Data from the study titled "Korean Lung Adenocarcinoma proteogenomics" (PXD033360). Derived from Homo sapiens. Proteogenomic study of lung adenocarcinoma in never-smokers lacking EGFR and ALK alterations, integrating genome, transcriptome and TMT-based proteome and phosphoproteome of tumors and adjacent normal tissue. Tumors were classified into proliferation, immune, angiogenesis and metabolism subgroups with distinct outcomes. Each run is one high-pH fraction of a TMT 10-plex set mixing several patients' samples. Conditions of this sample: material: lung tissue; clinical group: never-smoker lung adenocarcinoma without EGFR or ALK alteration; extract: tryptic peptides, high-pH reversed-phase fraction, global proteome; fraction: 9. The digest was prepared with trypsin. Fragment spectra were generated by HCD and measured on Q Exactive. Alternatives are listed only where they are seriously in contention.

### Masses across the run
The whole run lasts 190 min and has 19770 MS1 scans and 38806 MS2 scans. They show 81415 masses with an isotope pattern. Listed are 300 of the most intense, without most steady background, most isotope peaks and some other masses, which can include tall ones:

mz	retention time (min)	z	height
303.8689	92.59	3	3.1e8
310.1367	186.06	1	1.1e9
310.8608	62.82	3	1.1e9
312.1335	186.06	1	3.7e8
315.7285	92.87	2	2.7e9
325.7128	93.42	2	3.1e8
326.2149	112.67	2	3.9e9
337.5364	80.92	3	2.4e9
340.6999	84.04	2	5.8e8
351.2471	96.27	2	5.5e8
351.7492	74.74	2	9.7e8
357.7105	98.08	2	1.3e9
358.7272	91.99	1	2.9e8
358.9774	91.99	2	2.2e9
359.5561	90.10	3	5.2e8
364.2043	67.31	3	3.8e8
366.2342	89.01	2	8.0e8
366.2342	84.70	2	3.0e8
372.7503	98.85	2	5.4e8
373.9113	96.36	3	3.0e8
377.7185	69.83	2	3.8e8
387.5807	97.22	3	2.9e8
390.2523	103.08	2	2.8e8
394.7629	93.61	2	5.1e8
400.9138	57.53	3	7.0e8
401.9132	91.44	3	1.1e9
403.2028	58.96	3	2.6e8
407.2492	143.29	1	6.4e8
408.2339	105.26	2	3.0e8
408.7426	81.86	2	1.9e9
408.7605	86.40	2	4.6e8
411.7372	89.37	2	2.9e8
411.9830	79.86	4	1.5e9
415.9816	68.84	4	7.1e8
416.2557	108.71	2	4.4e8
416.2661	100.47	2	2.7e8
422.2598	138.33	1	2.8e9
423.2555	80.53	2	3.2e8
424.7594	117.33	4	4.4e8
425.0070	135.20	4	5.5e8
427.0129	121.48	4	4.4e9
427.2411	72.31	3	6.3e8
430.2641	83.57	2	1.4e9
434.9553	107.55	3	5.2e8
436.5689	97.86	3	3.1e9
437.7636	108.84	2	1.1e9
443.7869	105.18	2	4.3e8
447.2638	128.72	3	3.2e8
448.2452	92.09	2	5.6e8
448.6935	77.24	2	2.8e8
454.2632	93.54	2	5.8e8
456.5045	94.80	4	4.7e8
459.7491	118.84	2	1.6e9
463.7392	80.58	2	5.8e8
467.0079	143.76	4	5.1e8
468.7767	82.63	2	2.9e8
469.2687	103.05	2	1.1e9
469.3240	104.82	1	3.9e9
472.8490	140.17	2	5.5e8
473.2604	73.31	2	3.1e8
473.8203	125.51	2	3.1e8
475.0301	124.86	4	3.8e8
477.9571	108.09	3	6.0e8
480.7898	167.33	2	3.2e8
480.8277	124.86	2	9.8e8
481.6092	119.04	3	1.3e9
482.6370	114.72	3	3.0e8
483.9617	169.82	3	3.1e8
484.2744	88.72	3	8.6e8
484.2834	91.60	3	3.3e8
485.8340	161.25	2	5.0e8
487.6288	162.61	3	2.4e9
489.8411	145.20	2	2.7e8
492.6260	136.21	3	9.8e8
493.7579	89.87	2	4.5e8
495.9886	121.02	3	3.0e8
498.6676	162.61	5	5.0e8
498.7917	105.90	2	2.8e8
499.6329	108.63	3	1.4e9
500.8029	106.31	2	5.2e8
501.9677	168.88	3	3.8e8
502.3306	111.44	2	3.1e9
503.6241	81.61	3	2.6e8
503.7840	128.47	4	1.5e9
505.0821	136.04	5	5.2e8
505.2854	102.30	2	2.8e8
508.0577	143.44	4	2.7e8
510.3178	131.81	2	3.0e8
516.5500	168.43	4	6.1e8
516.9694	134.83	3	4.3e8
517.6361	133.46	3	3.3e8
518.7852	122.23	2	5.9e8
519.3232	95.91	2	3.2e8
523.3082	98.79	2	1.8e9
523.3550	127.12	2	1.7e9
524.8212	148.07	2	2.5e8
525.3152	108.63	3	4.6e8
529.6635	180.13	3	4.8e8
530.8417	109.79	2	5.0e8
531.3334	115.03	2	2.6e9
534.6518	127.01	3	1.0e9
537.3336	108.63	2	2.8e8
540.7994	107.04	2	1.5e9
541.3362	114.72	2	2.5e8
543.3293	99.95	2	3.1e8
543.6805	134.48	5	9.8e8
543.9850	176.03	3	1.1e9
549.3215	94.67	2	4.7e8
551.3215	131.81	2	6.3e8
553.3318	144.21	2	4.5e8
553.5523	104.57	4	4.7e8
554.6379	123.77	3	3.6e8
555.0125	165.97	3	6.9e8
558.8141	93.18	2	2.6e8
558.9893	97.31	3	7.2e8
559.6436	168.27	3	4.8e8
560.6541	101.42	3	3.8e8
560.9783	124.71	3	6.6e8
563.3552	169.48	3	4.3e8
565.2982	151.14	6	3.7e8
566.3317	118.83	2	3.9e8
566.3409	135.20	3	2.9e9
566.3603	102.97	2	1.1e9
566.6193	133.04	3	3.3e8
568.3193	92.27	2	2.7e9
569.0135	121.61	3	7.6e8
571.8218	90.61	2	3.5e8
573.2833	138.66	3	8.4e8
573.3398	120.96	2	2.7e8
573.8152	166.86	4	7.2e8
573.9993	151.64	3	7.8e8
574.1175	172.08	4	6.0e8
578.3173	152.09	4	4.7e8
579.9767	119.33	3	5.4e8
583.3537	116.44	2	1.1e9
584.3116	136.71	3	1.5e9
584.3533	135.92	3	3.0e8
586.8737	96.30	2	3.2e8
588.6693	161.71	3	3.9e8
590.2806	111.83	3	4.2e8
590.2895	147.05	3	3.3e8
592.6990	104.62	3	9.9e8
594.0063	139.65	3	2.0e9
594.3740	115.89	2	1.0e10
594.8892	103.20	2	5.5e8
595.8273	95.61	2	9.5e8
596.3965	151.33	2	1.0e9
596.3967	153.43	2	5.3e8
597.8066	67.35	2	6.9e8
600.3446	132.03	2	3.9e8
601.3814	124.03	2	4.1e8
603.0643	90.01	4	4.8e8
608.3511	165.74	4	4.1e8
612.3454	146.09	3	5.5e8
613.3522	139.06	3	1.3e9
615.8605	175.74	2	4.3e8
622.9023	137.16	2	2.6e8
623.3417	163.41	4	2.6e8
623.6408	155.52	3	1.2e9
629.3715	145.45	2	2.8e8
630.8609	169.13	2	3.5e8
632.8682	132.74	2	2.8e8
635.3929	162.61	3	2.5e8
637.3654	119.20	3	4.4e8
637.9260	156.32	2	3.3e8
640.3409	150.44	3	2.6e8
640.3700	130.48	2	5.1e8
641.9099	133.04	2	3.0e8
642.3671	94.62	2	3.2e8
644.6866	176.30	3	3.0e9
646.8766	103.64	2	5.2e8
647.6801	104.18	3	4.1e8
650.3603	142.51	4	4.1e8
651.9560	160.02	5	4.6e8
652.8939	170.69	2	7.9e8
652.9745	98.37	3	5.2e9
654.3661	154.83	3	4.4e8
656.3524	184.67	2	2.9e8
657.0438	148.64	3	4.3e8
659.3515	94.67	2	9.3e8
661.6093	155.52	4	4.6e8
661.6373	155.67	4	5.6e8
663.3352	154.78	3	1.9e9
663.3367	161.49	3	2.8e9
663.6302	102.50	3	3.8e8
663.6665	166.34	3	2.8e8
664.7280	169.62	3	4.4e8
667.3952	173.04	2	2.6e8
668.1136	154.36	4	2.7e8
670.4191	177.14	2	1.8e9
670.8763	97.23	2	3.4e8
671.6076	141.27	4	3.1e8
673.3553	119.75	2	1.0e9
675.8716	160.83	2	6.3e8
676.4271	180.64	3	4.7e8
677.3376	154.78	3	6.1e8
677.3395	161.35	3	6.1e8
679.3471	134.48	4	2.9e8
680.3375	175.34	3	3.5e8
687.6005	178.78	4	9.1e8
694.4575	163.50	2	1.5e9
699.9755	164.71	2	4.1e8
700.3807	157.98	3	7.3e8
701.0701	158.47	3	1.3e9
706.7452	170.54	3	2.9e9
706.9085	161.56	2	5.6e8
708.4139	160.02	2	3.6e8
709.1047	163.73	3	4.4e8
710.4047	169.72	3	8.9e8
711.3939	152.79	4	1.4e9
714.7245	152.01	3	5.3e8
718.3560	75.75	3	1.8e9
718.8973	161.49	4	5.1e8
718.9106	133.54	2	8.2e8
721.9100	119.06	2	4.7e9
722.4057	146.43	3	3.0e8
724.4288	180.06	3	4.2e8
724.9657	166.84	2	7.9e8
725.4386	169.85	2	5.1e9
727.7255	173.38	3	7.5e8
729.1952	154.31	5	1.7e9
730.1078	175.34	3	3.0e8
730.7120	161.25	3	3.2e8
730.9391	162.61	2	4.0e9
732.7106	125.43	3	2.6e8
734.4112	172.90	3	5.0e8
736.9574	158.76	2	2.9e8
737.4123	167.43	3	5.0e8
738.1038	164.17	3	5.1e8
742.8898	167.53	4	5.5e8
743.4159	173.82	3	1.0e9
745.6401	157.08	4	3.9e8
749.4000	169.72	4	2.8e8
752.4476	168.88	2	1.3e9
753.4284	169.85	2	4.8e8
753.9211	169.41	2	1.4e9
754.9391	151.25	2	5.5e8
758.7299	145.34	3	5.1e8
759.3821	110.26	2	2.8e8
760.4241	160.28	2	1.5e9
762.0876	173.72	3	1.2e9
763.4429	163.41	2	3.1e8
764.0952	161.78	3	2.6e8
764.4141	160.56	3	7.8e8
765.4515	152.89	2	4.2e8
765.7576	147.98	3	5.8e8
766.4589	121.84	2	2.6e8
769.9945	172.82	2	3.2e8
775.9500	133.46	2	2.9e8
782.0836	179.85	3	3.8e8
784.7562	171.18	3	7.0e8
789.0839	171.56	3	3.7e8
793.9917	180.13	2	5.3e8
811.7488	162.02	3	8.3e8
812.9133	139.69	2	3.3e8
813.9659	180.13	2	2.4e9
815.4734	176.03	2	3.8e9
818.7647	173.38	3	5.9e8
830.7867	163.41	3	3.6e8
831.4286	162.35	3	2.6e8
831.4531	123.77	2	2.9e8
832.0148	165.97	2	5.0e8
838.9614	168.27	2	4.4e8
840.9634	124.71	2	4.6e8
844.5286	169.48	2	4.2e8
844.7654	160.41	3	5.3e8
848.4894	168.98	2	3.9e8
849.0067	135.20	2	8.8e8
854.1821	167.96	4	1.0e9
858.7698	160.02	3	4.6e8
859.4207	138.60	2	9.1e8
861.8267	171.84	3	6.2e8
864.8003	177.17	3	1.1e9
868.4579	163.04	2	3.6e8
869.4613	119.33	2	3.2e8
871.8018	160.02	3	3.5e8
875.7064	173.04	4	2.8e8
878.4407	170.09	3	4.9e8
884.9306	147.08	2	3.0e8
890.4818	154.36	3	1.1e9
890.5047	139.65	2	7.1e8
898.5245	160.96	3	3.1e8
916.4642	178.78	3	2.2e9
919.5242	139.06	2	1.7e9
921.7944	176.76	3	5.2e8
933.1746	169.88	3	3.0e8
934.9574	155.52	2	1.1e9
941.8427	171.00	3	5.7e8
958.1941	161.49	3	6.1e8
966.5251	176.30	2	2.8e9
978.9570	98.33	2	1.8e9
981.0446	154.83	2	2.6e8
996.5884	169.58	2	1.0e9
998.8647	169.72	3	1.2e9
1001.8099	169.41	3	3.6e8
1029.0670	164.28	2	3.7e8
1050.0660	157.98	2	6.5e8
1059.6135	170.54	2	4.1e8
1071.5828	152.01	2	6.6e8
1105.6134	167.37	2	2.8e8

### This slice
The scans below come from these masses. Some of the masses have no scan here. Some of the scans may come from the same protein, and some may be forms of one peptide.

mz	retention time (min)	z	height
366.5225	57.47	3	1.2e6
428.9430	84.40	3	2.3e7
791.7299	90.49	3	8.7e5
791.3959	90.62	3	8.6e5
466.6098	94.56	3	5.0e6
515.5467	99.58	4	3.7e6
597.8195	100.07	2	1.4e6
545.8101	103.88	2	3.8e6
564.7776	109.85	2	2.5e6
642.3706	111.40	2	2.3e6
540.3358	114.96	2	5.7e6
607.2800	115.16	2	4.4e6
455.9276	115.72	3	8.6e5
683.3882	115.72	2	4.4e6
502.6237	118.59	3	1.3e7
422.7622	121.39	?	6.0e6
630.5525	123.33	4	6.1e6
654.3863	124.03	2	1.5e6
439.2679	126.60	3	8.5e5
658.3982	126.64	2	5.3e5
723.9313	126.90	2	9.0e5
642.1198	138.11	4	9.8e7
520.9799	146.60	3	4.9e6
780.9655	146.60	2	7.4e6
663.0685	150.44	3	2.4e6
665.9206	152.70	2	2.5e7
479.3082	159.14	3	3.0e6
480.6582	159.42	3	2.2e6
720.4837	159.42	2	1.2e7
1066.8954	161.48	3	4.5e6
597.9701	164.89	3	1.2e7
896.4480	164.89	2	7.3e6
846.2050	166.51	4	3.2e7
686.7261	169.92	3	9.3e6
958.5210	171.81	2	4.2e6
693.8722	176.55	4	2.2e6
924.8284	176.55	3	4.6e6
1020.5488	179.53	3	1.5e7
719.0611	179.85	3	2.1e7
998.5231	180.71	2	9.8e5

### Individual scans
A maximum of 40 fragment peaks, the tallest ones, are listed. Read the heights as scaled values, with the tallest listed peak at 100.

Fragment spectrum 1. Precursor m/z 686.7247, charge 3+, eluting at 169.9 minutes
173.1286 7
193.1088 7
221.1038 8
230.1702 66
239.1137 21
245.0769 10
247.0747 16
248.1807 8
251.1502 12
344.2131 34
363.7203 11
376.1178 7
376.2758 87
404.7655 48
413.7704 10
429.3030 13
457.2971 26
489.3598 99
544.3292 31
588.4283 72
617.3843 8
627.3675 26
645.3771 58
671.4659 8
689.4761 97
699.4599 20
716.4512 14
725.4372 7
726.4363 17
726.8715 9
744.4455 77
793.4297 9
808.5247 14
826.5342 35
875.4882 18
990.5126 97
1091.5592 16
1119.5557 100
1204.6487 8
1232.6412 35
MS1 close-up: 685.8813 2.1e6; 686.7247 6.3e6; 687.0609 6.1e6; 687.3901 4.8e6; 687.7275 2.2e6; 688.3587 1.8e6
Leading candidate: (tmt)-NLSTVMDEIHTVLK(tmt) (confidence 0.99)
Source protein: Cell division cycle and apoptosis regulator protein 1 (CCAR1, Q8IX12)
Peak labels: 1119.56 b_8, 489.36 y_2, 689.48 y_4, 990.51 b_7, 376.28 y_1, 744.45 b_5, 588.43 y_3, 230.17 intact tag, 645.38 b_4, 404.77 y_5-H2O++, 1232.64 b_9, 826.53 y_5, 344.21 b_1, 544.33 b_3, 627.37 b_4-H2O, 457.30 b_2, 239.11 int(HT), 875.49 b_6, 726.44 b_5-H2O, 1091.56 a_8, 247.07 int(MD), 808.52 y_5-H2O, 716.45 a_5, 429.30 a_2, 251.15 int(IH), 413.77 y_5++, 245.08 int(DE), 726.87 b_11-H2O++, 221.10 int(HT-H2O), 617.38 a_4, 671.47 y_4-H2O, 1204.65 a_9, 376.12 int(MDE)

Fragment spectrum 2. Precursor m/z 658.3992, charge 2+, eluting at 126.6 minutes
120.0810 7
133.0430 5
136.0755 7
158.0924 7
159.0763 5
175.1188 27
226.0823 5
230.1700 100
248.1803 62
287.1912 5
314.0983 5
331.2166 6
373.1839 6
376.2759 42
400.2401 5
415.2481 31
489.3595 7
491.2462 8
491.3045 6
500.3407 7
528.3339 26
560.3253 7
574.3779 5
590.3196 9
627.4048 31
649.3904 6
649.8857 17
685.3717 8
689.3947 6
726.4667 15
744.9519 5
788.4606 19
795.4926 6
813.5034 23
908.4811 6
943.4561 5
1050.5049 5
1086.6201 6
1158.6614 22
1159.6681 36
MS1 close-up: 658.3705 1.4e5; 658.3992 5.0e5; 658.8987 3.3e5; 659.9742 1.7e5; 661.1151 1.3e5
Leading candidate: (tmt)-GQIVVSLQSR (confidence 0.99)
Source protein: E3 ubiquitin-protein ligase SMURF2 (SMURF2, Q9HAU4)
Peak labels: 230.17 intact tag, 415.25 b_2, 627.40 b_4, 175.12 y_1, 528.33 b_3, 813.50 b_6, 788.46 y_7, 649.89 precursor-NH3++, 726.47 b_5, 590.32 y_5, 158.09 y_1-NH3, 500.34 a_3, 795.49 b_6-H2O, 689.39 y_6, 373.18 y_3-NH3, 649.39 precursor-H2O++, 287.19 b_1

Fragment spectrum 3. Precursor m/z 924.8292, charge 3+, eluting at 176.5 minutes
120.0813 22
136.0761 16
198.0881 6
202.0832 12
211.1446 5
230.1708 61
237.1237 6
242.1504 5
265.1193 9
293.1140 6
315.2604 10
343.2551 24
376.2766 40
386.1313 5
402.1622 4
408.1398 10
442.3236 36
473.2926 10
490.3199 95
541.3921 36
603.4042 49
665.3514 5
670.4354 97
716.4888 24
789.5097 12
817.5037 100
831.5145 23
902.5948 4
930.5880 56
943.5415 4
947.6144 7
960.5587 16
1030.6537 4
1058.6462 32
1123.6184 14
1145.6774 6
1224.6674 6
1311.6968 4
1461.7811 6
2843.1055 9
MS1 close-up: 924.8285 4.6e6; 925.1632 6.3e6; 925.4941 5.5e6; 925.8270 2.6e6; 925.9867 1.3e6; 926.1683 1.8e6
Leading candidate: (tmt)-IVVEFLQSNSDSTYEDLINK(tmt) (confidence 0.99)
Source protein: DNA (cytosine-5)-methyltransferase 1 (DNMT1, P26358)
Peak labels: 817.50 b_5, 670.44 b_4, 490.32 y_2, 230.17 intact tag, 930.59 b_6, 603.40 y_3, 376.28 y_1, 442.32 b_2, 541.39 b_3, 1058.65 b_7, 343.26 b_1, 716.49 y_4, 831.51 y_5, 120.08 imm(F), 960.56 y_6, 136.08 imm(Y), 1123.62 y_7, 202.08 int(SN), 789.51 a_5, 473.29 y_2-NH3, 315.26 a_1, 408.14 int(YED), 265.12 int(TY), 293.11 int(YE), 1461.78 b_11, 237.12 int(TY-CO), 1145.68 b_8, 1224.67 y_8, 242.15 int(LQ), 1311.70 y_9, 1030.65 a_7, 902.59 a_6

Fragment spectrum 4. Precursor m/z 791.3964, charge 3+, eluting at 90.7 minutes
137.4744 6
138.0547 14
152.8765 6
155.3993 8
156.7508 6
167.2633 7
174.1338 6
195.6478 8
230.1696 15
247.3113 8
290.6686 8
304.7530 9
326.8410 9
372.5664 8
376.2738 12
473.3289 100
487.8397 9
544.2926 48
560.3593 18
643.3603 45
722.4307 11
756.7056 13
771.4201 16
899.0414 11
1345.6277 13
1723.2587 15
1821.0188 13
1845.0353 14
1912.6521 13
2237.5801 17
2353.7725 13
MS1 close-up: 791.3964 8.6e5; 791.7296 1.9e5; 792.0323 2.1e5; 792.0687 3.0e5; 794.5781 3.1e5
Leading candidate: (tmt)-AQDVQQSTDADTEGHSPK(tmt) (confidence 0.90)
Source protein: Fibronectin type III domain-containing protein 1 (FNDC1, Q4ZHG4)
Peak labels: 473.33 y_2, 544.29 b_3, 643.36 b_4, 560.36 y_3, 771.42 b_5, 230.17 intact tag, 376.27 y_1

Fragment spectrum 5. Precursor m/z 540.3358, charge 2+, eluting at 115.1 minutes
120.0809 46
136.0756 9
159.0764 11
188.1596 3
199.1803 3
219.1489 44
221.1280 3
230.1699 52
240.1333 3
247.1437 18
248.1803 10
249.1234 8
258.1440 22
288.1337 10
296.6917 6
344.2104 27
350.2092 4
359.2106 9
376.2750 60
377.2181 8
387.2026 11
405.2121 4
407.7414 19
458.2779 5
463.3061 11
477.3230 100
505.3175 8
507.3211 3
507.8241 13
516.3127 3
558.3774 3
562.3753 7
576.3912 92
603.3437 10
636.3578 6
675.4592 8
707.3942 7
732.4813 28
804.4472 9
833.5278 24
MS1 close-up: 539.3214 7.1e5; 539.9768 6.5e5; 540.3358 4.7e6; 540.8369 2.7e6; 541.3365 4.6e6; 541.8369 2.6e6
Leading candidate: VFTGVVTK(tmt) (confidence 0.99)
Source protein: Cell division cycle and apoptosis regulator protein 1 (CCAR1, Q8IX12)
Peak labels: 477.32 y_2, 576.39 y_3, 376.28 y_1, 230.17 intact tag, 120.08 imm(F), 219.15 a_2, 732.48 y_5, 833.53 y_6, 258.14 int(TGV), 247.14 b_2, 159.08 int(TG), 387.20 b_4-H2O, 603.34 b_6, 249.12 int(FT), 675.46 y_4, 377.22 a_4, 405.21 b_4, 240.13 int(TGV-H2O), 221.13 int(FT-CO), 558.38 y_3-H2O

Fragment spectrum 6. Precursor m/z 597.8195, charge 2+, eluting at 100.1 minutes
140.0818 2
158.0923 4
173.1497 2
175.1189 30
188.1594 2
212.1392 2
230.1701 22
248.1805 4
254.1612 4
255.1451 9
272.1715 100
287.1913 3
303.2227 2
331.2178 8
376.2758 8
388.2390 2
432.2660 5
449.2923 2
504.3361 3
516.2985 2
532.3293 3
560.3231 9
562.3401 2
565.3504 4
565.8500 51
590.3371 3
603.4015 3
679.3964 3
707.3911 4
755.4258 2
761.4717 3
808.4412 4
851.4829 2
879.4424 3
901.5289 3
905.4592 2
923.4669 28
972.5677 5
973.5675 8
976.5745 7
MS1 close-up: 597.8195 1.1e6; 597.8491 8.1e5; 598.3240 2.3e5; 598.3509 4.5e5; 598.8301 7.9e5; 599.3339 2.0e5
Leading candidate: (tmt)-TTQFTDPR (confidence 0.99)
Source protein: E3 ubiquitin-protein ligase SMURF2 (SMURF2, Q9HAU4) (or a close relative)
Peak labels: 272.17 y_2, 175.12 y_1, 923.47 b_6, 230.17 intact tag, 255.15 y_2-NH3, 560.32 b_3, 331.22 b_1, 432.27 b_2, 158.09 y_1-NH3, 707.39 b_4, 254.16 y_2-H2O, 808.44 b_5, 679.40 a_4, 532.33 a_3, 303.22 a_1, 905.46 b_6-H2O

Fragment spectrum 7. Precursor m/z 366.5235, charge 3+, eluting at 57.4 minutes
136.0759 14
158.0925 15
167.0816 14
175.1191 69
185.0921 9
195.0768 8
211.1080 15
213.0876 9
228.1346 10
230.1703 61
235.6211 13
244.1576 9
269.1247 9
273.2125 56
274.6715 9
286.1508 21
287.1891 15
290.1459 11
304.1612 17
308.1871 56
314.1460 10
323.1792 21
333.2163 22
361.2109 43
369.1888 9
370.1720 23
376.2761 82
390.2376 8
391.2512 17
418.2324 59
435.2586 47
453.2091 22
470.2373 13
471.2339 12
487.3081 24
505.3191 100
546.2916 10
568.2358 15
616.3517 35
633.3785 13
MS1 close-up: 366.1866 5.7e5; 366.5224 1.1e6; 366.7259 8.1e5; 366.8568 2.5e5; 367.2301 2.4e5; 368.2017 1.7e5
Leading candidate: (tmt)-GSRDYDR (confidence 0.99)
Source protein: Eukaryotic translation initiation factor 4B (EIF4B, P23588)
Peak labels: 175.12 y_1, 230.17 intact tag, 453.21 y_3, 323.18 b_4++, 568.24 y_4, 287.19 b_1, 158.09 y_1-NH3, 136.08 imm(Y), 290.15 y_2

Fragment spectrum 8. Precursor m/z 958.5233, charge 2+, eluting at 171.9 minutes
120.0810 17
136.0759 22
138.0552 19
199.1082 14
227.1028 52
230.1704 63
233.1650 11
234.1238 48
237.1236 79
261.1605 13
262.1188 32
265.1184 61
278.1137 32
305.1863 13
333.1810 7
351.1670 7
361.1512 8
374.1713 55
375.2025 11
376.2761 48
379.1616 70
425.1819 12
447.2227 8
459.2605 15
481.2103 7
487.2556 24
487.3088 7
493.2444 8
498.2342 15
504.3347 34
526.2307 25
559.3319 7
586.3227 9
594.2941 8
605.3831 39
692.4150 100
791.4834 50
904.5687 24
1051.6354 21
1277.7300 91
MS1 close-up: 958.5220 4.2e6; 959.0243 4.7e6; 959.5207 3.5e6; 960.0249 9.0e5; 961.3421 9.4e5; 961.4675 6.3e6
Leading candidate: TYNFLPEFLVSTQK(tmt) (confidence 0.99)
Source protein: Leukocyte elastase inhibitor (SERPINB1, P30740)
Peak labels: 692.42 y_4, 1277.73 y_9, 237.12 a_2, 379.16 b_3, 230.17 intact tag, 265.12 b_2, 374.17 int(PEF), 227.10 int(PE), 791.48 y_5, 376.28 y_1, 234.12 int(NF-CO), 605.38 y_3, 504.33 y_2, 262.12 int(NF), 278.11 int(YN), 526.23 b_4, 904.57 y_6, 487.26 int(FLPE), 136.08 imm(Y), 1051.64 y_7, 120.08 imm(F), 498.23 a_4, 199.11 int(PE-CO), 261.16 int(FL), 425.18 int(YNF), 233.17 int(FL-CO), 375.20 int(NFL), 586.32 int(PEFLV), 361.15 b_3-H2O, 351.17 a_3, 487.31 y_2-NH3

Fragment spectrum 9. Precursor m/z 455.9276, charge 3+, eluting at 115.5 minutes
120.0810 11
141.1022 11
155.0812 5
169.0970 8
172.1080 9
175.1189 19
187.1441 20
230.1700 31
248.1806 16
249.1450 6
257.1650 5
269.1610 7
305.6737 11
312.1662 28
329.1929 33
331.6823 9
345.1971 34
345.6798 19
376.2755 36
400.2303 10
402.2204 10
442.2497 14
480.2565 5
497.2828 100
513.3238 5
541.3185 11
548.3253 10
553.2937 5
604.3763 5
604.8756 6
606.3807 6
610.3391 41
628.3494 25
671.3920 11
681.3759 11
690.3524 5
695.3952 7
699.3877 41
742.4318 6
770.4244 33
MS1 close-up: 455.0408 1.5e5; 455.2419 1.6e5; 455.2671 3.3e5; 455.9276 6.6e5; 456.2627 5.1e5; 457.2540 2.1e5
Leading candidate: (tmt)-DPVSAAVPAPGR (confidence 0.99)
Source protein: Rho GTPase-activating protein 17 (ARHGAP17, Q68EM7)
Peak labels: 497.28 y_5, 699.39 b_5, 610.34 b_4-H2O, 345.20 b_1, 770.42 b_6, 329.19 y_3, 230.17 intact tag, 312.17 y_3-NH3, 628.35 b_4, 175.12 y_1, 442.25 b_2, 671.39 a_5, 141.10 int(PA-CO), 681.38 b_5-H2O, 541.32 b_3, 400.23 y_4, 169.10 int(PA), 742.43 a_6, 249.15 y_5++, 480.26 y_5-NH3, 513.32 a_3, 155.08 int(PG)

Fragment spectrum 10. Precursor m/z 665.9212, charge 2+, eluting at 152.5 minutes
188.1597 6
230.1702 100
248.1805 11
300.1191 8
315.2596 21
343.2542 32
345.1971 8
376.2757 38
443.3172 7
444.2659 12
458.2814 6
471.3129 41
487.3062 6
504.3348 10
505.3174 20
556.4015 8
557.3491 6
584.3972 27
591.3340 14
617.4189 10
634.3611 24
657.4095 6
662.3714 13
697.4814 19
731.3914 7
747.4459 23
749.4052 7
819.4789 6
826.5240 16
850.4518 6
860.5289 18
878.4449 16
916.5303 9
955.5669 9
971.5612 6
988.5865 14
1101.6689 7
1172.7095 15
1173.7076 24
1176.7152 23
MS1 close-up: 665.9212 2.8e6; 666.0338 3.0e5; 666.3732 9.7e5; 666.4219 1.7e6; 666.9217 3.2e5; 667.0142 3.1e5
Leading candidate: (tmt)-LQLLEEK(tmt) (confidence 0.90); else (tmt)-LQILEEK(tmt) (confidence 0.05)
Source protein: Cell division cycle and apoptosis regulator protein 1 (CCAR1, Q8IX12) (or a close relative)
Peak labels for the first candidate: 230.17 intact tag, 471.31 b_2, 376.28 y_1, 343.25 b_1, 584.40 b_3, 634.36 y_3, 747.45 y_4, 315.26 a_1, 505.32 y_2, 697.48 b_4, 860.53 y_5, 826.52 b_5, 988.59 y_6, 955.57 b_6, 556.40 a_3, 443.32 a_2, 971.56 y_6-NH3, 657.41 precursor-NH3++, 487.31 y_2-H2O

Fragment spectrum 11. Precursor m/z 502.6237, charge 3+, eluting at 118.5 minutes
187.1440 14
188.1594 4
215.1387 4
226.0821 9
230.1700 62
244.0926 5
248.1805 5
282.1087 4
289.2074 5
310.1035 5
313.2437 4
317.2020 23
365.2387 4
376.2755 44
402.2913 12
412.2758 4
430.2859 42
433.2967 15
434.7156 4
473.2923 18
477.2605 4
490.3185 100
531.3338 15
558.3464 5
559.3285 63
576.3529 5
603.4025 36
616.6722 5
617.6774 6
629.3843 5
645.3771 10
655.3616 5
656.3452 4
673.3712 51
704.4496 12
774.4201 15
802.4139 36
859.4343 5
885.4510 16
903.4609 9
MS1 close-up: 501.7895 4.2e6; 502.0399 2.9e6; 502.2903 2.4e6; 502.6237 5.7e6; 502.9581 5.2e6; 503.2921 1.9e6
Leading candidate: (tmt)-SLENETLNK(tmt) (confidence 0.99)
Source protein: Eukaryotic translation initiation factor 4B (EIF4B, P23588)
Peak labels: 490.32 y_2, 559.33 b_3, 230.17 intact tag, 673.37 b_4, 376.28 y_1, 430.29 b_2, 802.41 b_5, 603.40 y_3, 317.20 b_1, 473.29 y_2-NH3, 885.45 b_6-H2O, 531.33 a_3, 774.42 a_5, 187.14 int(TL-CO), 704.45 y_4, 402.29 a_2, 645.38 a_4, 226.08 int(EN-H2O), 903.46 b_6, 655.36 b_4-H2O, 244.09 int(EN), 289.21 a_1, 215.14 int(TL), 656.35 b_4-NH3, 412.28 b_2-H2O

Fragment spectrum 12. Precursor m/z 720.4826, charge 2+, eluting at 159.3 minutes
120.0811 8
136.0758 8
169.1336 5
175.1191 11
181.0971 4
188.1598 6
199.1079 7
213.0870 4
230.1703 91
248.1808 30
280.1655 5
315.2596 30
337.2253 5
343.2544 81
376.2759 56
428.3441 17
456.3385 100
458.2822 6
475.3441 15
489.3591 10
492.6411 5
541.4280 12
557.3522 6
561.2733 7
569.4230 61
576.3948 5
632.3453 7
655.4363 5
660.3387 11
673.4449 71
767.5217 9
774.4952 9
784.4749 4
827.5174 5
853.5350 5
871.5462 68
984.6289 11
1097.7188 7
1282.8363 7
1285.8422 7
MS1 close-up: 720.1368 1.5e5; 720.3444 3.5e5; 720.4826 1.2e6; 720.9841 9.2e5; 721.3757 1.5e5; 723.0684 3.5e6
Leading candidate: (tmt)-LLLPTPTVK(tmt) (confidence 0.99)
Source protein: Cell division cycle and apoptosis regulator protein 1 (CCAR1, Q8IX12)
Peak labels: 456.34 b_2, 230.17 intact tag, 343.25 b_1, 673.44 y_4, 871.55 y_6, 569.42 b_3, 376.28 y_1, 315.26 a_1, 428.34 a_2, 475.34 y_2, 541.43 a_3, 984.63 y_7, 767.52 b_5, 774.50 y_5, 1097.72 y_8, 199.11 int(PT), 576.39 y_3, 655.44 y_4-H2O, 853.54 y_6-H2O, 337.23 y_4++, 181.10 int(PT-H2O)

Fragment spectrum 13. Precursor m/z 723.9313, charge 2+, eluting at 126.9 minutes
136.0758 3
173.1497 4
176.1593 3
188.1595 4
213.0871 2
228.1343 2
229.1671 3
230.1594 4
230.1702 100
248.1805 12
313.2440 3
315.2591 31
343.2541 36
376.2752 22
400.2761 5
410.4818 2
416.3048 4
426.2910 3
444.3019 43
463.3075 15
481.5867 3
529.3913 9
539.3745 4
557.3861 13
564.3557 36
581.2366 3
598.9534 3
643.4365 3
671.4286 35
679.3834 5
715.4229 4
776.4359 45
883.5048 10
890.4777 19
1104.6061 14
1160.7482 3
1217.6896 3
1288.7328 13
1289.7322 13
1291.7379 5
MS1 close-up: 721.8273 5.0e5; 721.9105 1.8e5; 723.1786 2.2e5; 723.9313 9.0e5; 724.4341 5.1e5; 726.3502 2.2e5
Leading candidate: (tmt)-ITINPDTSK(tmt) (confidence 0.99)
Source protein: Immunoglobulin heavy variable 6-1 (IGHV6-1, A0A0B4J1U7)
Peak labels: 230.17 intact tag, 776.44 y_5, 444.30 b_2, 564.36 y_3, 343.25 b_1, 671.43 b_4, 315.26 a_1, 376.28 y_1, 890.48 y_6, 463.31 y_2, 1104.61 y_8, 557.39 b_3, 883.50 b_6, 529.39 a_3, 679.38 y_4, 539.37 b_3-H2O, 416.30 a_2, 715.42 precursor-NH3++, 426.29 b_2-H2O, 643.44 a_4, 228.13 int(IN), 213.09 int(PD)

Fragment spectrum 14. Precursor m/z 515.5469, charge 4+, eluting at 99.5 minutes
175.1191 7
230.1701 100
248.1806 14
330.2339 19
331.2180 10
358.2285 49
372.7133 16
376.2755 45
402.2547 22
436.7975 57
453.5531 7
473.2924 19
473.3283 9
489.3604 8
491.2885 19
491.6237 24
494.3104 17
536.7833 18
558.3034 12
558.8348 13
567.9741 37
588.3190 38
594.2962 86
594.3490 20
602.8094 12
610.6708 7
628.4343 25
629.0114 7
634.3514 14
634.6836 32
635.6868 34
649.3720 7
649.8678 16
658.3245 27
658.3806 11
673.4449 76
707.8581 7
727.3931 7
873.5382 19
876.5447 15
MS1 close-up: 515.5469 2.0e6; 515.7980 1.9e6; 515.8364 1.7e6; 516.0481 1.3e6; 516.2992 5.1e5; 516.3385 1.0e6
Leading candidate: (tmt)-TAADRQAEDQVLRK(tmt) (confidence 0.99)
Source protein: [F-actin]-monooxygenase MICAL1 (MICAL1, Q8TDZ2)
Peak labels: 230.17 intact tag, 594.30 b_9++, 436.80 y_5++, 376.28 y_1, 588.32 b_4, 658.32 b_10++, 628.43 y_3-NH3, 491.62 y_10+++ M+1, 402.25 b_2, 594.35 y_8++, 491.29 y_10+++, 473.29 b_3, 536.78 b_8++, 494.31 y_6++, 372.71 b_5++, 649.87 y_9-NH3++, 558.83 y_7++, 658.38 y_9++, 331.22 b_1, 707.86 b_11++, 727.39 b_5-NH3, 649.37 y_9-H2O++

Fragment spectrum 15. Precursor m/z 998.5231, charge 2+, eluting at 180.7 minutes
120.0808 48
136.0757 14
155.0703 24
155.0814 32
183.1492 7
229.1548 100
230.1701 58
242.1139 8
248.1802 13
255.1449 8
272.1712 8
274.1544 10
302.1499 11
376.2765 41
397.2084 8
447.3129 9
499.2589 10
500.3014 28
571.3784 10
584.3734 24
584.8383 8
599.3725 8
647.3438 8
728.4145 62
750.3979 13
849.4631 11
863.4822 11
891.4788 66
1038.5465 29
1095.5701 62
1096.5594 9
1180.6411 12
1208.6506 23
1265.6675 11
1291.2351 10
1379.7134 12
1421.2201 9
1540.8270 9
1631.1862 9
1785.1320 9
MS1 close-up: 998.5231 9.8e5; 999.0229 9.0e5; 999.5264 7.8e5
Leading candidate: (tmt)-VGNVEYFGLGNSPGFPL (confidence 0.99)
Source protein: Sodium/potassium-transporting ATPase subunit beta-1 (ATP1B1, P05026)
Peak labels: 229.15 y_2, 891.48 b_6, 1095.57 b_8, 728.41 b_5, 230.17 intact tag, 120.08 imm(F), 155.08 int(PG), 1038.55 b_7, 500.30 b_3, 1208.65 b_9, 136.08 imm(Y), 1379.71 b_11, 863.48 a_6, 302.15 int(PGF), 1265.67 b_10, 571.38 a_4, 242.11 int(SPG), 599.37 b_4

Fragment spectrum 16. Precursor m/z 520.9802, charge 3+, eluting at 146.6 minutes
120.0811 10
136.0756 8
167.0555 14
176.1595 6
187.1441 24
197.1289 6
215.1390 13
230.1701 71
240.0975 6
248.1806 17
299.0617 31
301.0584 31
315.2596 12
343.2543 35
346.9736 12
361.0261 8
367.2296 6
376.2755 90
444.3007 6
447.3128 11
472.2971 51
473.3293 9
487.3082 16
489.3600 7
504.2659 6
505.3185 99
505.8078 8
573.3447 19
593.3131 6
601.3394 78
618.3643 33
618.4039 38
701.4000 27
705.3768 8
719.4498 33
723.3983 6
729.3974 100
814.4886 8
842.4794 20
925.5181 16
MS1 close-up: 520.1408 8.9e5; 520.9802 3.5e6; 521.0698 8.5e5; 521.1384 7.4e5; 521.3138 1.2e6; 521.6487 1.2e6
Leading candidate: (tmt)-IEEQLTLEK(tmt) (confidence 0.99)
Source protein: Leukocyte elastase inhibitor (SERPINB1, P30740)
Peak labels: 729.40 b_4, 505.32 y_2, 376.28 y_1, 601.34 b_3, 230.17 intact tag, 472.30 b_2, 618.40 y_3, 343.25 b_1, 719.45 y_4, 701.40 a_4, 187.14 int(LT-CO), 842.48 b_5, 573.34 a_3, 925.52 b_6-H2O, 487.31 y_2-H2O, 215.14 int(LT), 315.26 a_1, 814.49 a_5, 197.13 int(LT-H2O), 444.30 a_2

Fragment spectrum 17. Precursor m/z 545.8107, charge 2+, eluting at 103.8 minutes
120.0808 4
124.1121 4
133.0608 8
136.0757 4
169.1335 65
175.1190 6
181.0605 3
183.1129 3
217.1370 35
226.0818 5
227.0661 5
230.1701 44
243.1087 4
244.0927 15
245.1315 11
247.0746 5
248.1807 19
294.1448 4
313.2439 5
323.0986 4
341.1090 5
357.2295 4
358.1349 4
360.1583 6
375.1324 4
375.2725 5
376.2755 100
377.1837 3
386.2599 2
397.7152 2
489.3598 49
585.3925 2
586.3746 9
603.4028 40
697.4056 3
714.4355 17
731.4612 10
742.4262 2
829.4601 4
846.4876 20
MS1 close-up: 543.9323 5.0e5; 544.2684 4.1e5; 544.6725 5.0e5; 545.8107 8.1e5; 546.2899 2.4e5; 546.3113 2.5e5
Leading candidate: LMDQNLK(tmt) (confidence 0.99)
Source protein: Isoform 2 of Tropomyosin alpha-3 chain (TPM3, P06753-2) (or a close relative)
Peak labels: 376.28 y_1, 489.36 y_2, 230.17 intact tag, 603.40 y_3, 217.14 a_2, 846.49 y_5, 714.44 y_4-NH3, 244.09 int(DQ), 245.13 b_2, 731.46 y_4, 586.37 y_3-NH3, 360.16 b_3, 247.07 int(MD), 358.13 int(DQN), 243.11 int(QN), 829.46 y_5-NH3, 375.13 int(MDQ), 585.39 y_3-H2O

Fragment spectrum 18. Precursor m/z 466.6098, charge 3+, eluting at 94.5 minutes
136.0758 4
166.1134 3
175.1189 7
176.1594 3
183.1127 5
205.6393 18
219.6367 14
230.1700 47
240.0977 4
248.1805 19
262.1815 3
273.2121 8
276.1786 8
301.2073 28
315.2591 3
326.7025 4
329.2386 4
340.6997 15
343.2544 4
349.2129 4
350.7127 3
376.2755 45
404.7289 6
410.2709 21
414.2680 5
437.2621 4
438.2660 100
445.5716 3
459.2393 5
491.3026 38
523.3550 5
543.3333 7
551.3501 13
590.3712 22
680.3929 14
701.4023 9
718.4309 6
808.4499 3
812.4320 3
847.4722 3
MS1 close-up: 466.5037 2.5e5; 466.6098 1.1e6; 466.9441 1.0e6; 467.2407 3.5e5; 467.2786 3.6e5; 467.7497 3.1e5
Leading candidate: (tmt)-AHLEQVDK(tmt) (confidence 0.99)
Source protein: RING finger protein unkempt homolog (UNK, Q9C0B0)
Peak labels: 438.27 b_2, 230.17 intact tag, 376.28 y_1, 491.30 y_2, 301.21 b_1, 590.37 y_3, 410.27 a_2, 340.70 b_4++, 219.64 b_2++, 680.39 b_4, 551.35 b_3, 701.40 y_4-NH3, 273.21 a_1, 276.18 b_3++, 718.43 y_4, 404.73 b_5++, 523.36 a_3, 350.71 y_4-H2O++, 808.45 b_5, 847.47 y_5

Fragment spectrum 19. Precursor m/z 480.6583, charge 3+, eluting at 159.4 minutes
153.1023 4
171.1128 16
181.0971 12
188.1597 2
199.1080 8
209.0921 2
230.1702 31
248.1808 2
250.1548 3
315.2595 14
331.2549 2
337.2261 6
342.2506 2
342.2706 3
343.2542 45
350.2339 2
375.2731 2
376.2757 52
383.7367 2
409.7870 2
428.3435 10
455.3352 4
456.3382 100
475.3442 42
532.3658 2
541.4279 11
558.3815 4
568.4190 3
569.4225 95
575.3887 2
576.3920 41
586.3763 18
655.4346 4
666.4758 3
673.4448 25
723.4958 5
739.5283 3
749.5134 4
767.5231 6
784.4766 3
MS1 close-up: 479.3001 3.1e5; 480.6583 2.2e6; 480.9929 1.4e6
Same neutral mass as scan 12, at another charge and at about the same time. Recurring here: scan 12's b_2, b_3, b_5, y_1, y_2, y_3, y_4 and y_4++.
Leading candidate: (tmt)-LLLPTPTVK(tmt) (confidence 0.99)
Source protein: Cell division cycle and apoptosis regulator protein 1 (CCAR1, Q8IX12)
Peak labels: 456.34 b_2, 569.42 b_3, 376.28 y_1, 343.25 b_1, 475.34 y_2, 576.39 y_3, 230.17 intact tag, 673.44 y_4, 171.11 int(PT-CO), 315.26 a_1, 181.10 int(PT-H2O), 541.43 a_3, 428.34 a_2, 199.11 int(PT), 767.52 b_5, 337.23 y_4++, 558.38 y_3-H2O, 655.43 y_4-H2O, 749.51 b_5-H2O, 739.53 a_5, 666.48 b_4

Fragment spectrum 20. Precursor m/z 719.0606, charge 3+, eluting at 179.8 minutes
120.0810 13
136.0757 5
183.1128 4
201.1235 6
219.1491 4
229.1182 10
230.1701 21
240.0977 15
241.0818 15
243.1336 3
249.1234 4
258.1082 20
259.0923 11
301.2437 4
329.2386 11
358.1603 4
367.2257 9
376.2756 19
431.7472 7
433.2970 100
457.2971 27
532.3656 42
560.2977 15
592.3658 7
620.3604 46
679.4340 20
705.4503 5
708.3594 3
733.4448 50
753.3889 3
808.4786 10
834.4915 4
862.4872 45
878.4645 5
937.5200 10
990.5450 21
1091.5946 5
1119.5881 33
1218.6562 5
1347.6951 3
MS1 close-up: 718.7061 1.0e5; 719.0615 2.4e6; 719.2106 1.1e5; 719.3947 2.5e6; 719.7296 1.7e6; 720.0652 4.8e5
Leading candidate: (tmt)-VQYLEQEVEEFVGK(tmt) (confidence 0.99)
Source protein: BAG family molecular chaperone regulator 4 (BAG4, O95429)
Peak labels: 433.30 y_2, 733.44 b_4, 620.36 b_3, 862.49 b_5, 532.37 y_3, 1119.59 b_7, 457.30 b_2, 990.55 b_6, 230.17 intact tag, 679.43 y_4, 258.11 int(EQ), 376.28 y_1, 240.10 int(EQ-H2O), 241.08 int(EE-H2O), 120.08 imm(F), 329.24 b_1, 259.09 int(EE), 808.48 y_5, 229.12 int(EV), 937.52 y_6, 592.37 a_3, 201.12 int(EV-CO), 136.08 imm(Y), 1091.59 a_7, 705.45 a_4, 1218.66 b_8, 301.24 a_1, 834.49 a_5, 358.16 int(EVE), 1347.70 b_9, 243.13 int(LE)

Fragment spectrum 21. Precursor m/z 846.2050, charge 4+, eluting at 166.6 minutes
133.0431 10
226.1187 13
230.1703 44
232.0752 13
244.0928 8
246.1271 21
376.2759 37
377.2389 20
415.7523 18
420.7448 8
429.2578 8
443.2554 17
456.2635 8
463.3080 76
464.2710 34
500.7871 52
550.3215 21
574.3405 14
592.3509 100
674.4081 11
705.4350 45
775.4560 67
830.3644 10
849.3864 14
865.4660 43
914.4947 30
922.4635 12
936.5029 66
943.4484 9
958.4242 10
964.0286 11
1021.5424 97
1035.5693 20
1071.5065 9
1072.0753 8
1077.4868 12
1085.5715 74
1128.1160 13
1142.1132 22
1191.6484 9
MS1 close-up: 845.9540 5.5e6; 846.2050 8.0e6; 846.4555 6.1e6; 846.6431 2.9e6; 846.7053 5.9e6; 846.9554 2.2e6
Leading candidate: (tmt)-FSPLM(ox)TAAVLGTRGEDVDQLVAC(cam)IESK(tmt) (confidence 0.90)
Source protein: Pyridoxal-dependent decarboxylase domain-containing protein 1 (PDXDC1, Q6P996)
Peak labels: 592.35 y_3, 463.31 y_2, 936.50 y_6, 705.44 y_4, 230.17 intact tag, 865.47 y_5, 376.28 y_1, 464.27 b_2, 1035.57 y_7, 377.24 b_1, 574.34 y_3-H2O, 232.08 int(AC(cam)), 674.41 b_4, 133.04 imm(C(cam)), 244.09 int(DQ)

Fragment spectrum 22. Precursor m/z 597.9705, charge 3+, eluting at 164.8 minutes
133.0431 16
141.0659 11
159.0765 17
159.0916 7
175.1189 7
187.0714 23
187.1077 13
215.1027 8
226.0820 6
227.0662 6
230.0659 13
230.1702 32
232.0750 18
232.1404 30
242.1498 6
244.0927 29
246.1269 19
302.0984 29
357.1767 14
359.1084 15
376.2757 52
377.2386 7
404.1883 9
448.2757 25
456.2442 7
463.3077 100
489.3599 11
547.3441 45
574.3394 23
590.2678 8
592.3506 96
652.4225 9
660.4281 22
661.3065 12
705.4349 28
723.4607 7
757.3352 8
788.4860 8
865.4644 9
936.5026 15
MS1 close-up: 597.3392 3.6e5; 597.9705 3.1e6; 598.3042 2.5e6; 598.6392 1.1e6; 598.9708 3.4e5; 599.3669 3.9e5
Against scan 21, this peptide measures about 1589.90 Da lighter. The peaks in common include that scan's y_1, y_2, y_3, y_4, y_5 and y_6.
Leading candidate: GEDVDQLVAC(cam)IESK(tmt) (confidence 0.99)
Source protein: Pyridoxal-dependent decarboxylase domain-containing protein 1 (PDXDC1, Q6P996)
Peak labels: 463.31 y_2, 592.35 y_3, 376.28 y_1, 230.17 intact tag, 302.10 b_3, 244.09 int(DQ), 705.43 y_4, 574.34 y_3-H2O, 187.07 b_2, 232.08 int(AC(cam)), 159.08 a_2, 133.04 imm(C(cam)), 936.50 y_6, 357.18 int(DQL), 187.11 int(DV-CO), 865.46 y_5, 215.10 int(DV), 757.34 b_7, 456.24 int(VDQL), 242.15 int(QL)

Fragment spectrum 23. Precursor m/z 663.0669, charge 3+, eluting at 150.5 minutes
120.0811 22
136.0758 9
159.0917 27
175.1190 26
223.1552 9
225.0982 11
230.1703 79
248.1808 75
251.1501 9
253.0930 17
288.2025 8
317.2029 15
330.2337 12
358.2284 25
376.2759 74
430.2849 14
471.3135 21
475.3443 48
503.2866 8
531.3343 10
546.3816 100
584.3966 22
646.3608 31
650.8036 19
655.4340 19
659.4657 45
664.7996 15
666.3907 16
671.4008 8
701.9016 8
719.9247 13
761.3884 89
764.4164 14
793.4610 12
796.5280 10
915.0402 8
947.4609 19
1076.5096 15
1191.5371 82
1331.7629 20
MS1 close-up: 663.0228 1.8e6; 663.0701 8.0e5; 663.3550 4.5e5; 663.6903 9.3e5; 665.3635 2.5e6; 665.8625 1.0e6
Leading candidate: (tmt)-LQLANK(tmt)ERSEALR via the M+1 peak (confidence 0.80)
Source protein: TRAF2 and NCK-interacting protein kinase (TNIK, Q9UKE5), if the peptide is right
Peak labels: 230.17 intact tag, 175.12 y_1, 584.40 b_3, 471.31 b_2, 1331.76 y_9, 655.43 b_4, 288.20 y_2, 701.90 y_10++

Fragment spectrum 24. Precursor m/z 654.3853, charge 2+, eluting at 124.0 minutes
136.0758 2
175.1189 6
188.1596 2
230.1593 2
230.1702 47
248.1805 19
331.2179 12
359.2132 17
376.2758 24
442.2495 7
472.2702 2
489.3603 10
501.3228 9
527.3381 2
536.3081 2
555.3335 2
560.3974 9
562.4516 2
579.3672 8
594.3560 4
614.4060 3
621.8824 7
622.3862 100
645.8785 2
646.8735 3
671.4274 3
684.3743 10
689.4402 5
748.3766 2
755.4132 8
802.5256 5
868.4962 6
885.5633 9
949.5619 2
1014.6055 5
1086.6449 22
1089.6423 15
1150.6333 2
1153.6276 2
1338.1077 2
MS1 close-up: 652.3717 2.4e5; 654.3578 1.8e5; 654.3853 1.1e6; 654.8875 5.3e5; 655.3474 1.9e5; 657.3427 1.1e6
Leading candidate: (tmt)-EM(ox)IEALK(tmt) (confidence 0.50); else (tmt)-EM(ox)LEALK(tmt) (confidence 0.50)
Source protein: Interferon-induced protein with tetratricopeptide repeats 3 (IFIT3, O14879) (or a close relative)
Peak labels for the first candidate: 622.39 precursor-CH4SO++, 230.17 intact tag, 376.28 y_1, 359.21 b_1, 331.22 a_1, 684.37 b_4-CH4SO, 489.36 y_2, 560.40 y_3, 885.56 y_6-CH4SO, 755.41 b_5-CH4SO, 442.25 b_2-CH4SO, 868.50 b_6-CH4SO, 689.44 y_4, 802.53 y_5, 671.43 y_4-H2O, 555.33 b_3-CH4SO, 949.56 y_6, 748.38 b_4, 645.88 precursor-NH3++

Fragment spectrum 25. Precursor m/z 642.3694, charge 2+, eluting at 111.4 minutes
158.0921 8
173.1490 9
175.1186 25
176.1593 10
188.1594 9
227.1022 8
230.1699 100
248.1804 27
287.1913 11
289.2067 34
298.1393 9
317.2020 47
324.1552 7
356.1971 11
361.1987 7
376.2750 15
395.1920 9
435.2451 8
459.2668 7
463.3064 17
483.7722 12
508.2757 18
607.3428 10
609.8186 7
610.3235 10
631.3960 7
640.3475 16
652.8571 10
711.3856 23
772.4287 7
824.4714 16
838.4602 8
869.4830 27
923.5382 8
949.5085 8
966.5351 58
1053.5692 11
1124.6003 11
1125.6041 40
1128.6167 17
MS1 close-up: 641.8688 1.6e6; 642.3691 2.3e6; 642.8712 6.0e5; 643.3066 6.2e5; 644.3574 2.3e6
Leading candidate: no confident match

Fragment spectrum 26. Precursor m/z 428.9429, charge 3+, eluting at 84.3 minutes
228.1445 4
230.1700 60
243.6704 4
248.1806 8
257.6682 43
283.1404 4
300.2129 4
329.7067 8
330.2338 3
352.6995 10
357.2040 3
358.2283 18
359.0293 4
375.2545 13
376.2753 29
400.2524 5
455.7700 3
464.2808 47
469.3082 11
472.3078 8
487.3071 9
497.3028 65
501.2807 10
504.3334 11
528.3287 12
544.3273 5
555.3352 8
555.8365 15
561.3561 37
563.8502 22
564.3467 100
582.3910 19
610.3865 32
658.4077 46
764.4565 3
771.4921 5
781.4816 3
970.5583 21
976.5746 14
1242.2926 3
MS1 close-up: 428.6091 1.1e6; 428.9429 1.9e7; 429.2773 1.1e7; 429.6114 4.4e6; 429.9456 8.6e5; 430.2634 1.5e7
Leading candidate: (tmt)-QRLPGQK(tmt) (confidence 0.99)
Source protein: Pyridoxal-dependent decarboxylase domain-containing protein 1 (PDXDC1, Q6P996)
Peak labels: 497.30 b_2-NH3, 230.17 intact tag, 658.41 y_4, 257.67 b_2++, 561.36 y_3, 610.39 b_3-NH3, 376.28 y_1, 358.23 b_1, 504.33 y_2, 487.31 y_2-NH3, 329.71 y_4++, 544.33 y_3-NH3, 771.49 y_5, 283.14 int(PGQ), 764.46 b_5-NH3, 781.48 b_5, 330.23 a_1

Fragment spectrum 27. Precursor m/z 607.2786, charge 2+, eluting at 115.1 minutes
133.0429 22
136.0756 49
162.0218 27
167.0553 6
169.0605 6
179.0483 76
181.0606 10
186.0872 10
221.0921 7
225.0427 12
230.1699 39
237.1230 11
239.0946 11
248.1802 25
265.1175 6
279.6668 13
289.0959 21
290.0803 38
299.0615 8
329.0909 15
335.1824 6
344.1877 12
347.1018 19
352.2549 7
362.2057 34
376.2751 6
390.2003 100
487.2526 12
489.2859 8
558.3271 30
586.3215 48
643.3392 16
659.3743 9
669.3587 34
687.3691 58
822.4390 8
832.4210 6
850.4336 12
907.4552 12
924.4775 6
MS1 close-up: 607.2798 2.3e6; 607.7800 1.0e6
Leading candidate: (tmt)-C(cam)PVTYGQC(cam) (confidence 0.99)
Source protein: Antileukoproteinase (SLPI, P03973)
Peak labels: 390.20 b_1, 179.05 y_1, 687.37 b_4, 136.08 imm(Y), 586.32 b_3, 230.17 intact tag, 290.08 y_2-NH3, 362.21 a_1, 669.36 b_4-H2O, 558.33 a_3, 133.04 imm(C(cam)), 289.10 y_2-H2O, 347.10 y_3-NH3, 850.43 b_5, 487.25 b_2, 907.46 b_6, 237.12 int(TY-CO), 186.09 int(GQ), 659.37 a_4, 822.44 a_5, 221.09 int(YG), 832.42 b_5-H2O, 265.12 int(TY)

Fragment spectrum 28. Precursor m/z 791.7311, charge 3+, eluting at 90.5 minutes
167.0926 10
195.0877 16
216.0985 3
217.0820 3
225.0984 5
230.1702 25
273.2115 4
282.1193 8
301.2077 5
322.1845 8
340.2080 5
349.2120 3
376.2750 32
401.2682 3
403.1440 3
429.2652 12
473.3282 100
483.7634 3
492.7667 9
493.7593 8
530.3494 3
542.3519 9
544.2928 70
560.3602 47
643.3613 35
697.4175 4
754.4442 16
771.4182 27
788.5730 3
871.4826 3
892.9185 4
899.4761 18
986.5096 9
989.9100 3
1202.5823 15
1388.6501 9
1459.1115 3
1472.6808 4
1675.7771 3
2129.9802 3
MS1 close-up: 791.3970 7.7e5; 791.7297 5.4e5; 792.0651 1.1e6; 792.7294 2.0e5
Leading candidate: (tmt)-AQDVQQSTDADTEGHSPK(tmt) via the M+1 peak (confidence 0.99)
Source protein: Fibronectin type III domain-containing protein 1 (FNDC1, Q4ZHG4)
Peak labels: 473.33 y_2, 544.29 b_3, 560.36 y_3, 643.36 b_4, 376.28 y_1, 771.42 b_5, 230.17 intact tag, 899.48 b_6, 754.44 y_5, 195.09 int(GH), 1202.58 b_9, 429.27 b_2, 167.09 int(GH-CO), 542.35 y_3-H2O, 986.51 b_7, 1388.65 b_11, 492.77 y_7++, 282.12 int(GHS), 301.21 b_1, 340.21 y_4-H2O++, 225.10 int(HS), 697.42 y_4, 273.21 a_1, 1472.68 b_12-NH3, 217.08 int(TD), 349.21 y_4++, 216.10 int(QS), 871.48 a_6, 403.14 int(TDAD), 401.27 a_2, 483.76 y_7-H2O++

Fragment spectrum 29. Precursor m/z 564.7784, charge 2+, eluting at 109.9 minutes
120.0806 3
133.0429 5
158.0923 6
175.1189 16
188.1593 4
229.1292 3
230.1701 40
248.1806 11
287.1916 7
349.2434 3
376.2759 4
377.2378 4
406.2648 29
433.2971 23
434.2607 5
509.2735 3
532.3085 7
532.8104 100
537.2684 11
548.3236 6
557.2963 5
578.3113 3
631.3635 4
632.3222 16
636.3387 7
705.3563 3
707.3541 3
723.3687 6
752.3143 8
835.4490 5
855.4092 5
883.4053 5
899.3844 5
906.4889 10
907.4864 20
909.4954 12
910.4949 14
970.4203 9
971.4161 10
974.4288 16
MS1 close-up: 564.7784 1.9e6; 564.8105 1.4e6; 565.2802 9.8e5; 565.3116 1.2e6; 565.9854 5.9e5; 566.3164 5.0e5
Leading candidate: (tmt)-FC(cam)VSC(cam)AR (confidence 0.99)
Source protein: DNA (cytosine-5)-methyltransferase 1 (DNMT1, P26358)
Peak labels: 230.17 intact tag, 175.12 y_1, 537.27 b_2, 752.31 y_6, 636.34 b_3, 158.09 y_1-NH3, 723.37 b_4, 133.04 imm(C(cam)), 855.41 a_5, 883.41 b_5, 377.24 b_1, 509.27 a_2, 349.24 a_1, 229.13 y_2-NH3, 120.08 imm(F), 705.36 b_4-H2O

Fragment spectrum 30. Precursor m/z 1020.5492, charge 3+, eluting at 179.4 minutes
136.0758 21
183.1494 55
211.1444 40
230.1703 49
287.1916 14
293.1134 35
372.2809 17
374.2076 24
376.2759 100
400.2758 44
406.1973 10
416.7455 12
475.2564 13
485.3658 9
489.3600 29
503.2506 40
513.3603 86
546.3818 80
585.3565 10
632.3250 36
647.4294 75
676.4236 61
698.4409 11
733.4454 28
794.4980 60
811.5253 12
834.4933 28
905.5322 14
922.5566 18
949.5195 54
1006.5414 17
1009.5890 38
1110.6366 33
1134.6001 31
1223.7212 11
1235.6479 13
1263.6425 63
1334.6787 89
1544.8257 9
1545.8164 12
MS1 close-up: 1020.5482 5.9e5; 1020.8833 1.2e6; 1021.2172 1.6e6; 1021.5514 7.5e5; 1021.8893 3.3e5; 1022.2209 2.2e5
Leading candidate: (tmt)-GIIYGTDGQEAPIYELTSQFTGLK(tmt) (confidence 0.99)
Source protein: Caspase-8 (CASP8, Q14790)
Peak labels: 376.28 y_1, 1334.68 b_11, 513.36 b_3, 546.38 y_3, 647.43 y_4, 1263.64 b_10, 676.42 b_4, 794.50 y_5, 183.15 int(PI-CO), 949.52 b_7, 230.17 intact tag, 400.28 b_2, 503.25 int(PIYE), 211.14 int(PI), 1009.59 y_7, 293.11 int(YE), 1110.64 y_8, 1134.60 b_9, 489.36 y_2, 834.49 b_6, 733.45 b_5, 374.21 int(PIY), 136.08 imm(Y), 922.56 y_6, 372.28 a_2, 1006.54 b_8, 287.19 b_1, 905.53 y_6-NH3, 1235.65 a_10, 1545.82 b_13 M+1, 1223.72 y_9, 406.20 int(IYE), 1544.83 b_13, 485.37 a_3

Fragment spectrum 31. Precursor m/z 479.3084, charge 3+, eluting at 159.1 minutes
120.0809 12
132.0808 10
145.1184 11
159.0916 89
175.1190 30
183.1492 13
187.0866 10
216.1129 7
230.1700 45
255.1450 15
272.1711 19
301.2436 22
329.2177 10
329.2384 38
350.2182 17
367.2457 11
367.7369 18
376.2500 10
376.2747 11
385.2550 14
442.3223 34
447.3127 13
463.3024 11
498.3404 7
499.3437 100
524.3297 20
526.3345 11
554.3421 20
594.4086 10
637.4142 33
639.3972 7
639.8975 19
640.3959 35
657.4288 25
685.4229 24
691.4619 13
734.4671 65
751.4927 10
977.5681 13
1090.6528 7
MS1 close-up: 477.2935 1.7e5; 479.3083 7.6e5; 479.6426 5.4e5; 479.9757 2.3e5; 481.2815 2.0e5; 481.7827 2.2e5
Leading candidate: (tmt)-VLGWPLRLPR (confidence 0.99)
Source protein: Isoform 2 of [F-actin]-monooxygenase MICAL2 (MICAL2, O94851-2) (or a close relative)
Peak labels: 499.34 b_3, 159.09 imm(W), 734.47 y_6-NH3, 230.17 intact tag, 329.24 b_1, 442.32 b_2, 637.41 y_5-NH3, 175.12 y_1, 657.43 a_4, 685.42 b_4, 301.24 a_1, 524.33 y_4-NH3, 554.34 y_9++, 272.17 y_2, 367.74 y_6-NH3++, 255.15 y_2-NH3, 385.26 y_3, 977.57 y_8-NH3, 526.33 b_7++, 367.25 y_3-H2O, 751.49 y_6, 376.25 y_6++, 1090.65 y_9-NH3

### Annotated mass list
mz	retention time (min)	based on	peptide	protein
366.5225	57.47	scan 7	(tmt)-GSRDYDR	EIF4B
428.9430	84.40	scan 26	(tmt)-QRLPGQK(tmt)	PDXDC1
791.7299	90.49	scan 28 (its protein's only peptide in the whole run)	(tmt)-AQDVQQSTDADTEGHSPK(tmt) via the M+1 peak	FNDC1 (rests on one peptide)
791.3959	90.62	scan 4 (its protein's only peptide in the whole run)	(tmt)-AQDVQQSTDADTEGHSPK(tmt)	FNDC1 (rests on one peptide)
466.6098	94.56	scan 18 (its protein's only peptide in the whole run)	(tmt)-AHLEQVDK(tmt)	UNK (rests on one peptide)
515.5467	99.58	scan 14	(tmt)-TAADRQAEDQVLRK(tmt)	MICAL1
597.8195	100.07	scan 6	(tmt)-TTQFTDPR	SMURF2 (or a close relative)
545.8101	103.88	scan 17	LMDQNLK(tmt)	TPM3 (or a close relative)
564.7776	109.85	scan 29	(tmt)-FC(cam)VSC(cam)AR	DNMT1
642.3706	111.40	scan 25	unknown	-
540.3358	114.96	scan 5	VFTGVVTK(tmt)	CCAR1
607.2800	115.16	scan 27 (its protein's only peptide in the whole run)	(tmt)-C(cam)PVTYGQC(cam)	SLPI (rests on one peptide)
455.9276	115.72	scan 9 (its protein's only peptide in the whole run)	(tmt)-DPVSAAVPAPGR	ARHGAP17 (rests on one peptide)
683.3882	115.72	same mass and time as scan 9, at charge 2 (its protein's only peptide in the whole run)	(tmt)-DPVSAAVPAPGR	ARHGAP17 (rests on one peptide)
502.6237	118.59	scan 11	(tmt)-SLENETLNK(tmt)	EIF4B
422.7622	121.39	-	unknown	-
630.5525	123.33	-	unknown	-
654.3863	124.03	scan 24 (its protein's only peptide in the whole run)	(tmt)-EM(ox)IEALK(tmt) (I or L uncertain)	IFIT3 (or a close relative) (rests on one peptide)
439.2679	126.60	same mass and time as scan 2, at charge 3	(tmt)-GQIVVSLQSR	SMURF2
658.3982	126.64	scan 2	(tmt)-GQIVVSLQSR	SMURF2
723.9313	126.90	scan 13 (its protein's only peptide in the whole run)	(tmt)-ITINPDTSK(tmt)	IGHV6-1 (rests on one peptide)
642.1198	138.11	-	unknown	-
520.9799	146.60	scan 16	(tmt)-IEEQLTLEK(tmt)	SERPINB1
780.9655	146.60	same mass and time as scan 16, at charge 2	(tmt)-IEEQLTLEK(tmt)	SERPINB1
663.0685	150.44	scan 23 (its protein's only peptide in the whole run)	(tmt)-LQLANK(tmt)ERSEALR via the M+1 peak (uncertain)	TNIK, if the peptide is right (rests on one peptide)
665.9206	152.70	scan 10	(tmt)-LQLLEEK(tmt)	CCAR1 (or a close relative)
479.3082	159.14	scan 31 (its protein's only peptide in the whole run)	(tmt)-VLGWPLRLPR	MICAL2 (or a close relative) (rests on one peptide)
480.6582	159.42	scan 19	(tmt)-LLLPTPTVK(tmt)	CCAR1
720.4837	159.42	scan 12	(tmt)-LLLPTPTVK(tmt)	CCAR1
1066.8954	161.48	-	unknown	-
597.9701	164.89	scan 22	GEDVDQLVAC(cam)IESK(tmt)	PDXDC1
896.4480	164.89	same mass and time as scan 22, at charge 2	GEDVDQLVAC(cam)IESK(tmt)	PDXDC1
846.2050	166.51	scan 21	(tmt)-FSPLM(ox)TAAVLGTRGEDVDQLVAC(cam)IESK(tmt)	PDXDC1
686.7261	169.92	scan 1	(tmt)-NLSTVMDEIHTVLK(tmt)	CCAR1
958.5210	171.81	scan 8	TYNFLPEFLVSTQK(tmt)	SERPINB1
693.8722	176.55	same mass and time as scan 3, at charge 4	(tmt)-IVVEFLQSNSDSTYEDLINK(tmt)	DNMT1
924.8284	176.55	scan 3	(tmt)-IVVEFLQSNSDSTYEDLINK(tmt)	DNMT1
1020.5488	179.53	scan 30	(tmt)-GIIYGTDGQEAPIYELTSQFTGLK(tmt)	CASP8
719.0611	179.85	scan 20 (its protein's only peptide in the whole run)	(tmt)-VQYLEQEVEEFVGK(tmt)	BAG4 (rests on one peptide)
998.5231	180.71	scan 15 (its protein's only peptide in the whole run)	(tmt)-VGNVEYFGLGNSPGFPL	ATP1B1 (rests on one peptide)

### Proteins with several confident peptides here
- Scans 1, 5, 10, 12 and 19: 4 peptides of Cell division cycle and apoptosis regulator protein 1 (CCAR1, Q8IX12). These scans cover residues 149-156, 1004-1012, 1055-1061 and 1117-1130 of its 1150 residues. 1 of the peptides could also come from a close relative.
- Scans 2 and 6: 2 peptides of E3 ubiquitin-protein ligase SMURF2 (SMURF2, Q9HAU4). These scans cover residues 130-139 and 322-329 of its 748 residues. 1 of the peptides could also come from a close relative.
- Scans 3 and 29: 2 peptides of DNA (cytosine-5)-methyltransferase 1 (DNMT1, P26358). These scans cover residues 511-530 and 892-898 of its 1616 residues.
- Scans 7 and 11: 2 peptides of Eukaryotic translation initiation factor 4B (EIF4B, P23588). These scans cover residues 262-268 and 445-453 of its 611 residues.
- Scans 8 and 16: 2 peptides of Leukocyte elastase inhibitor (SERPINB1, P30740). These scans cover residues 97-110 and 246-254 of its 379 residues.
- Scans 21, 22 and 26: 3 peptides of Pyridoxal-dependent decarboxylase domain-containing protein 1 (PDXDC1, Q6P996). These scans cover residues 459-485 and 699-705 of its 788 residues.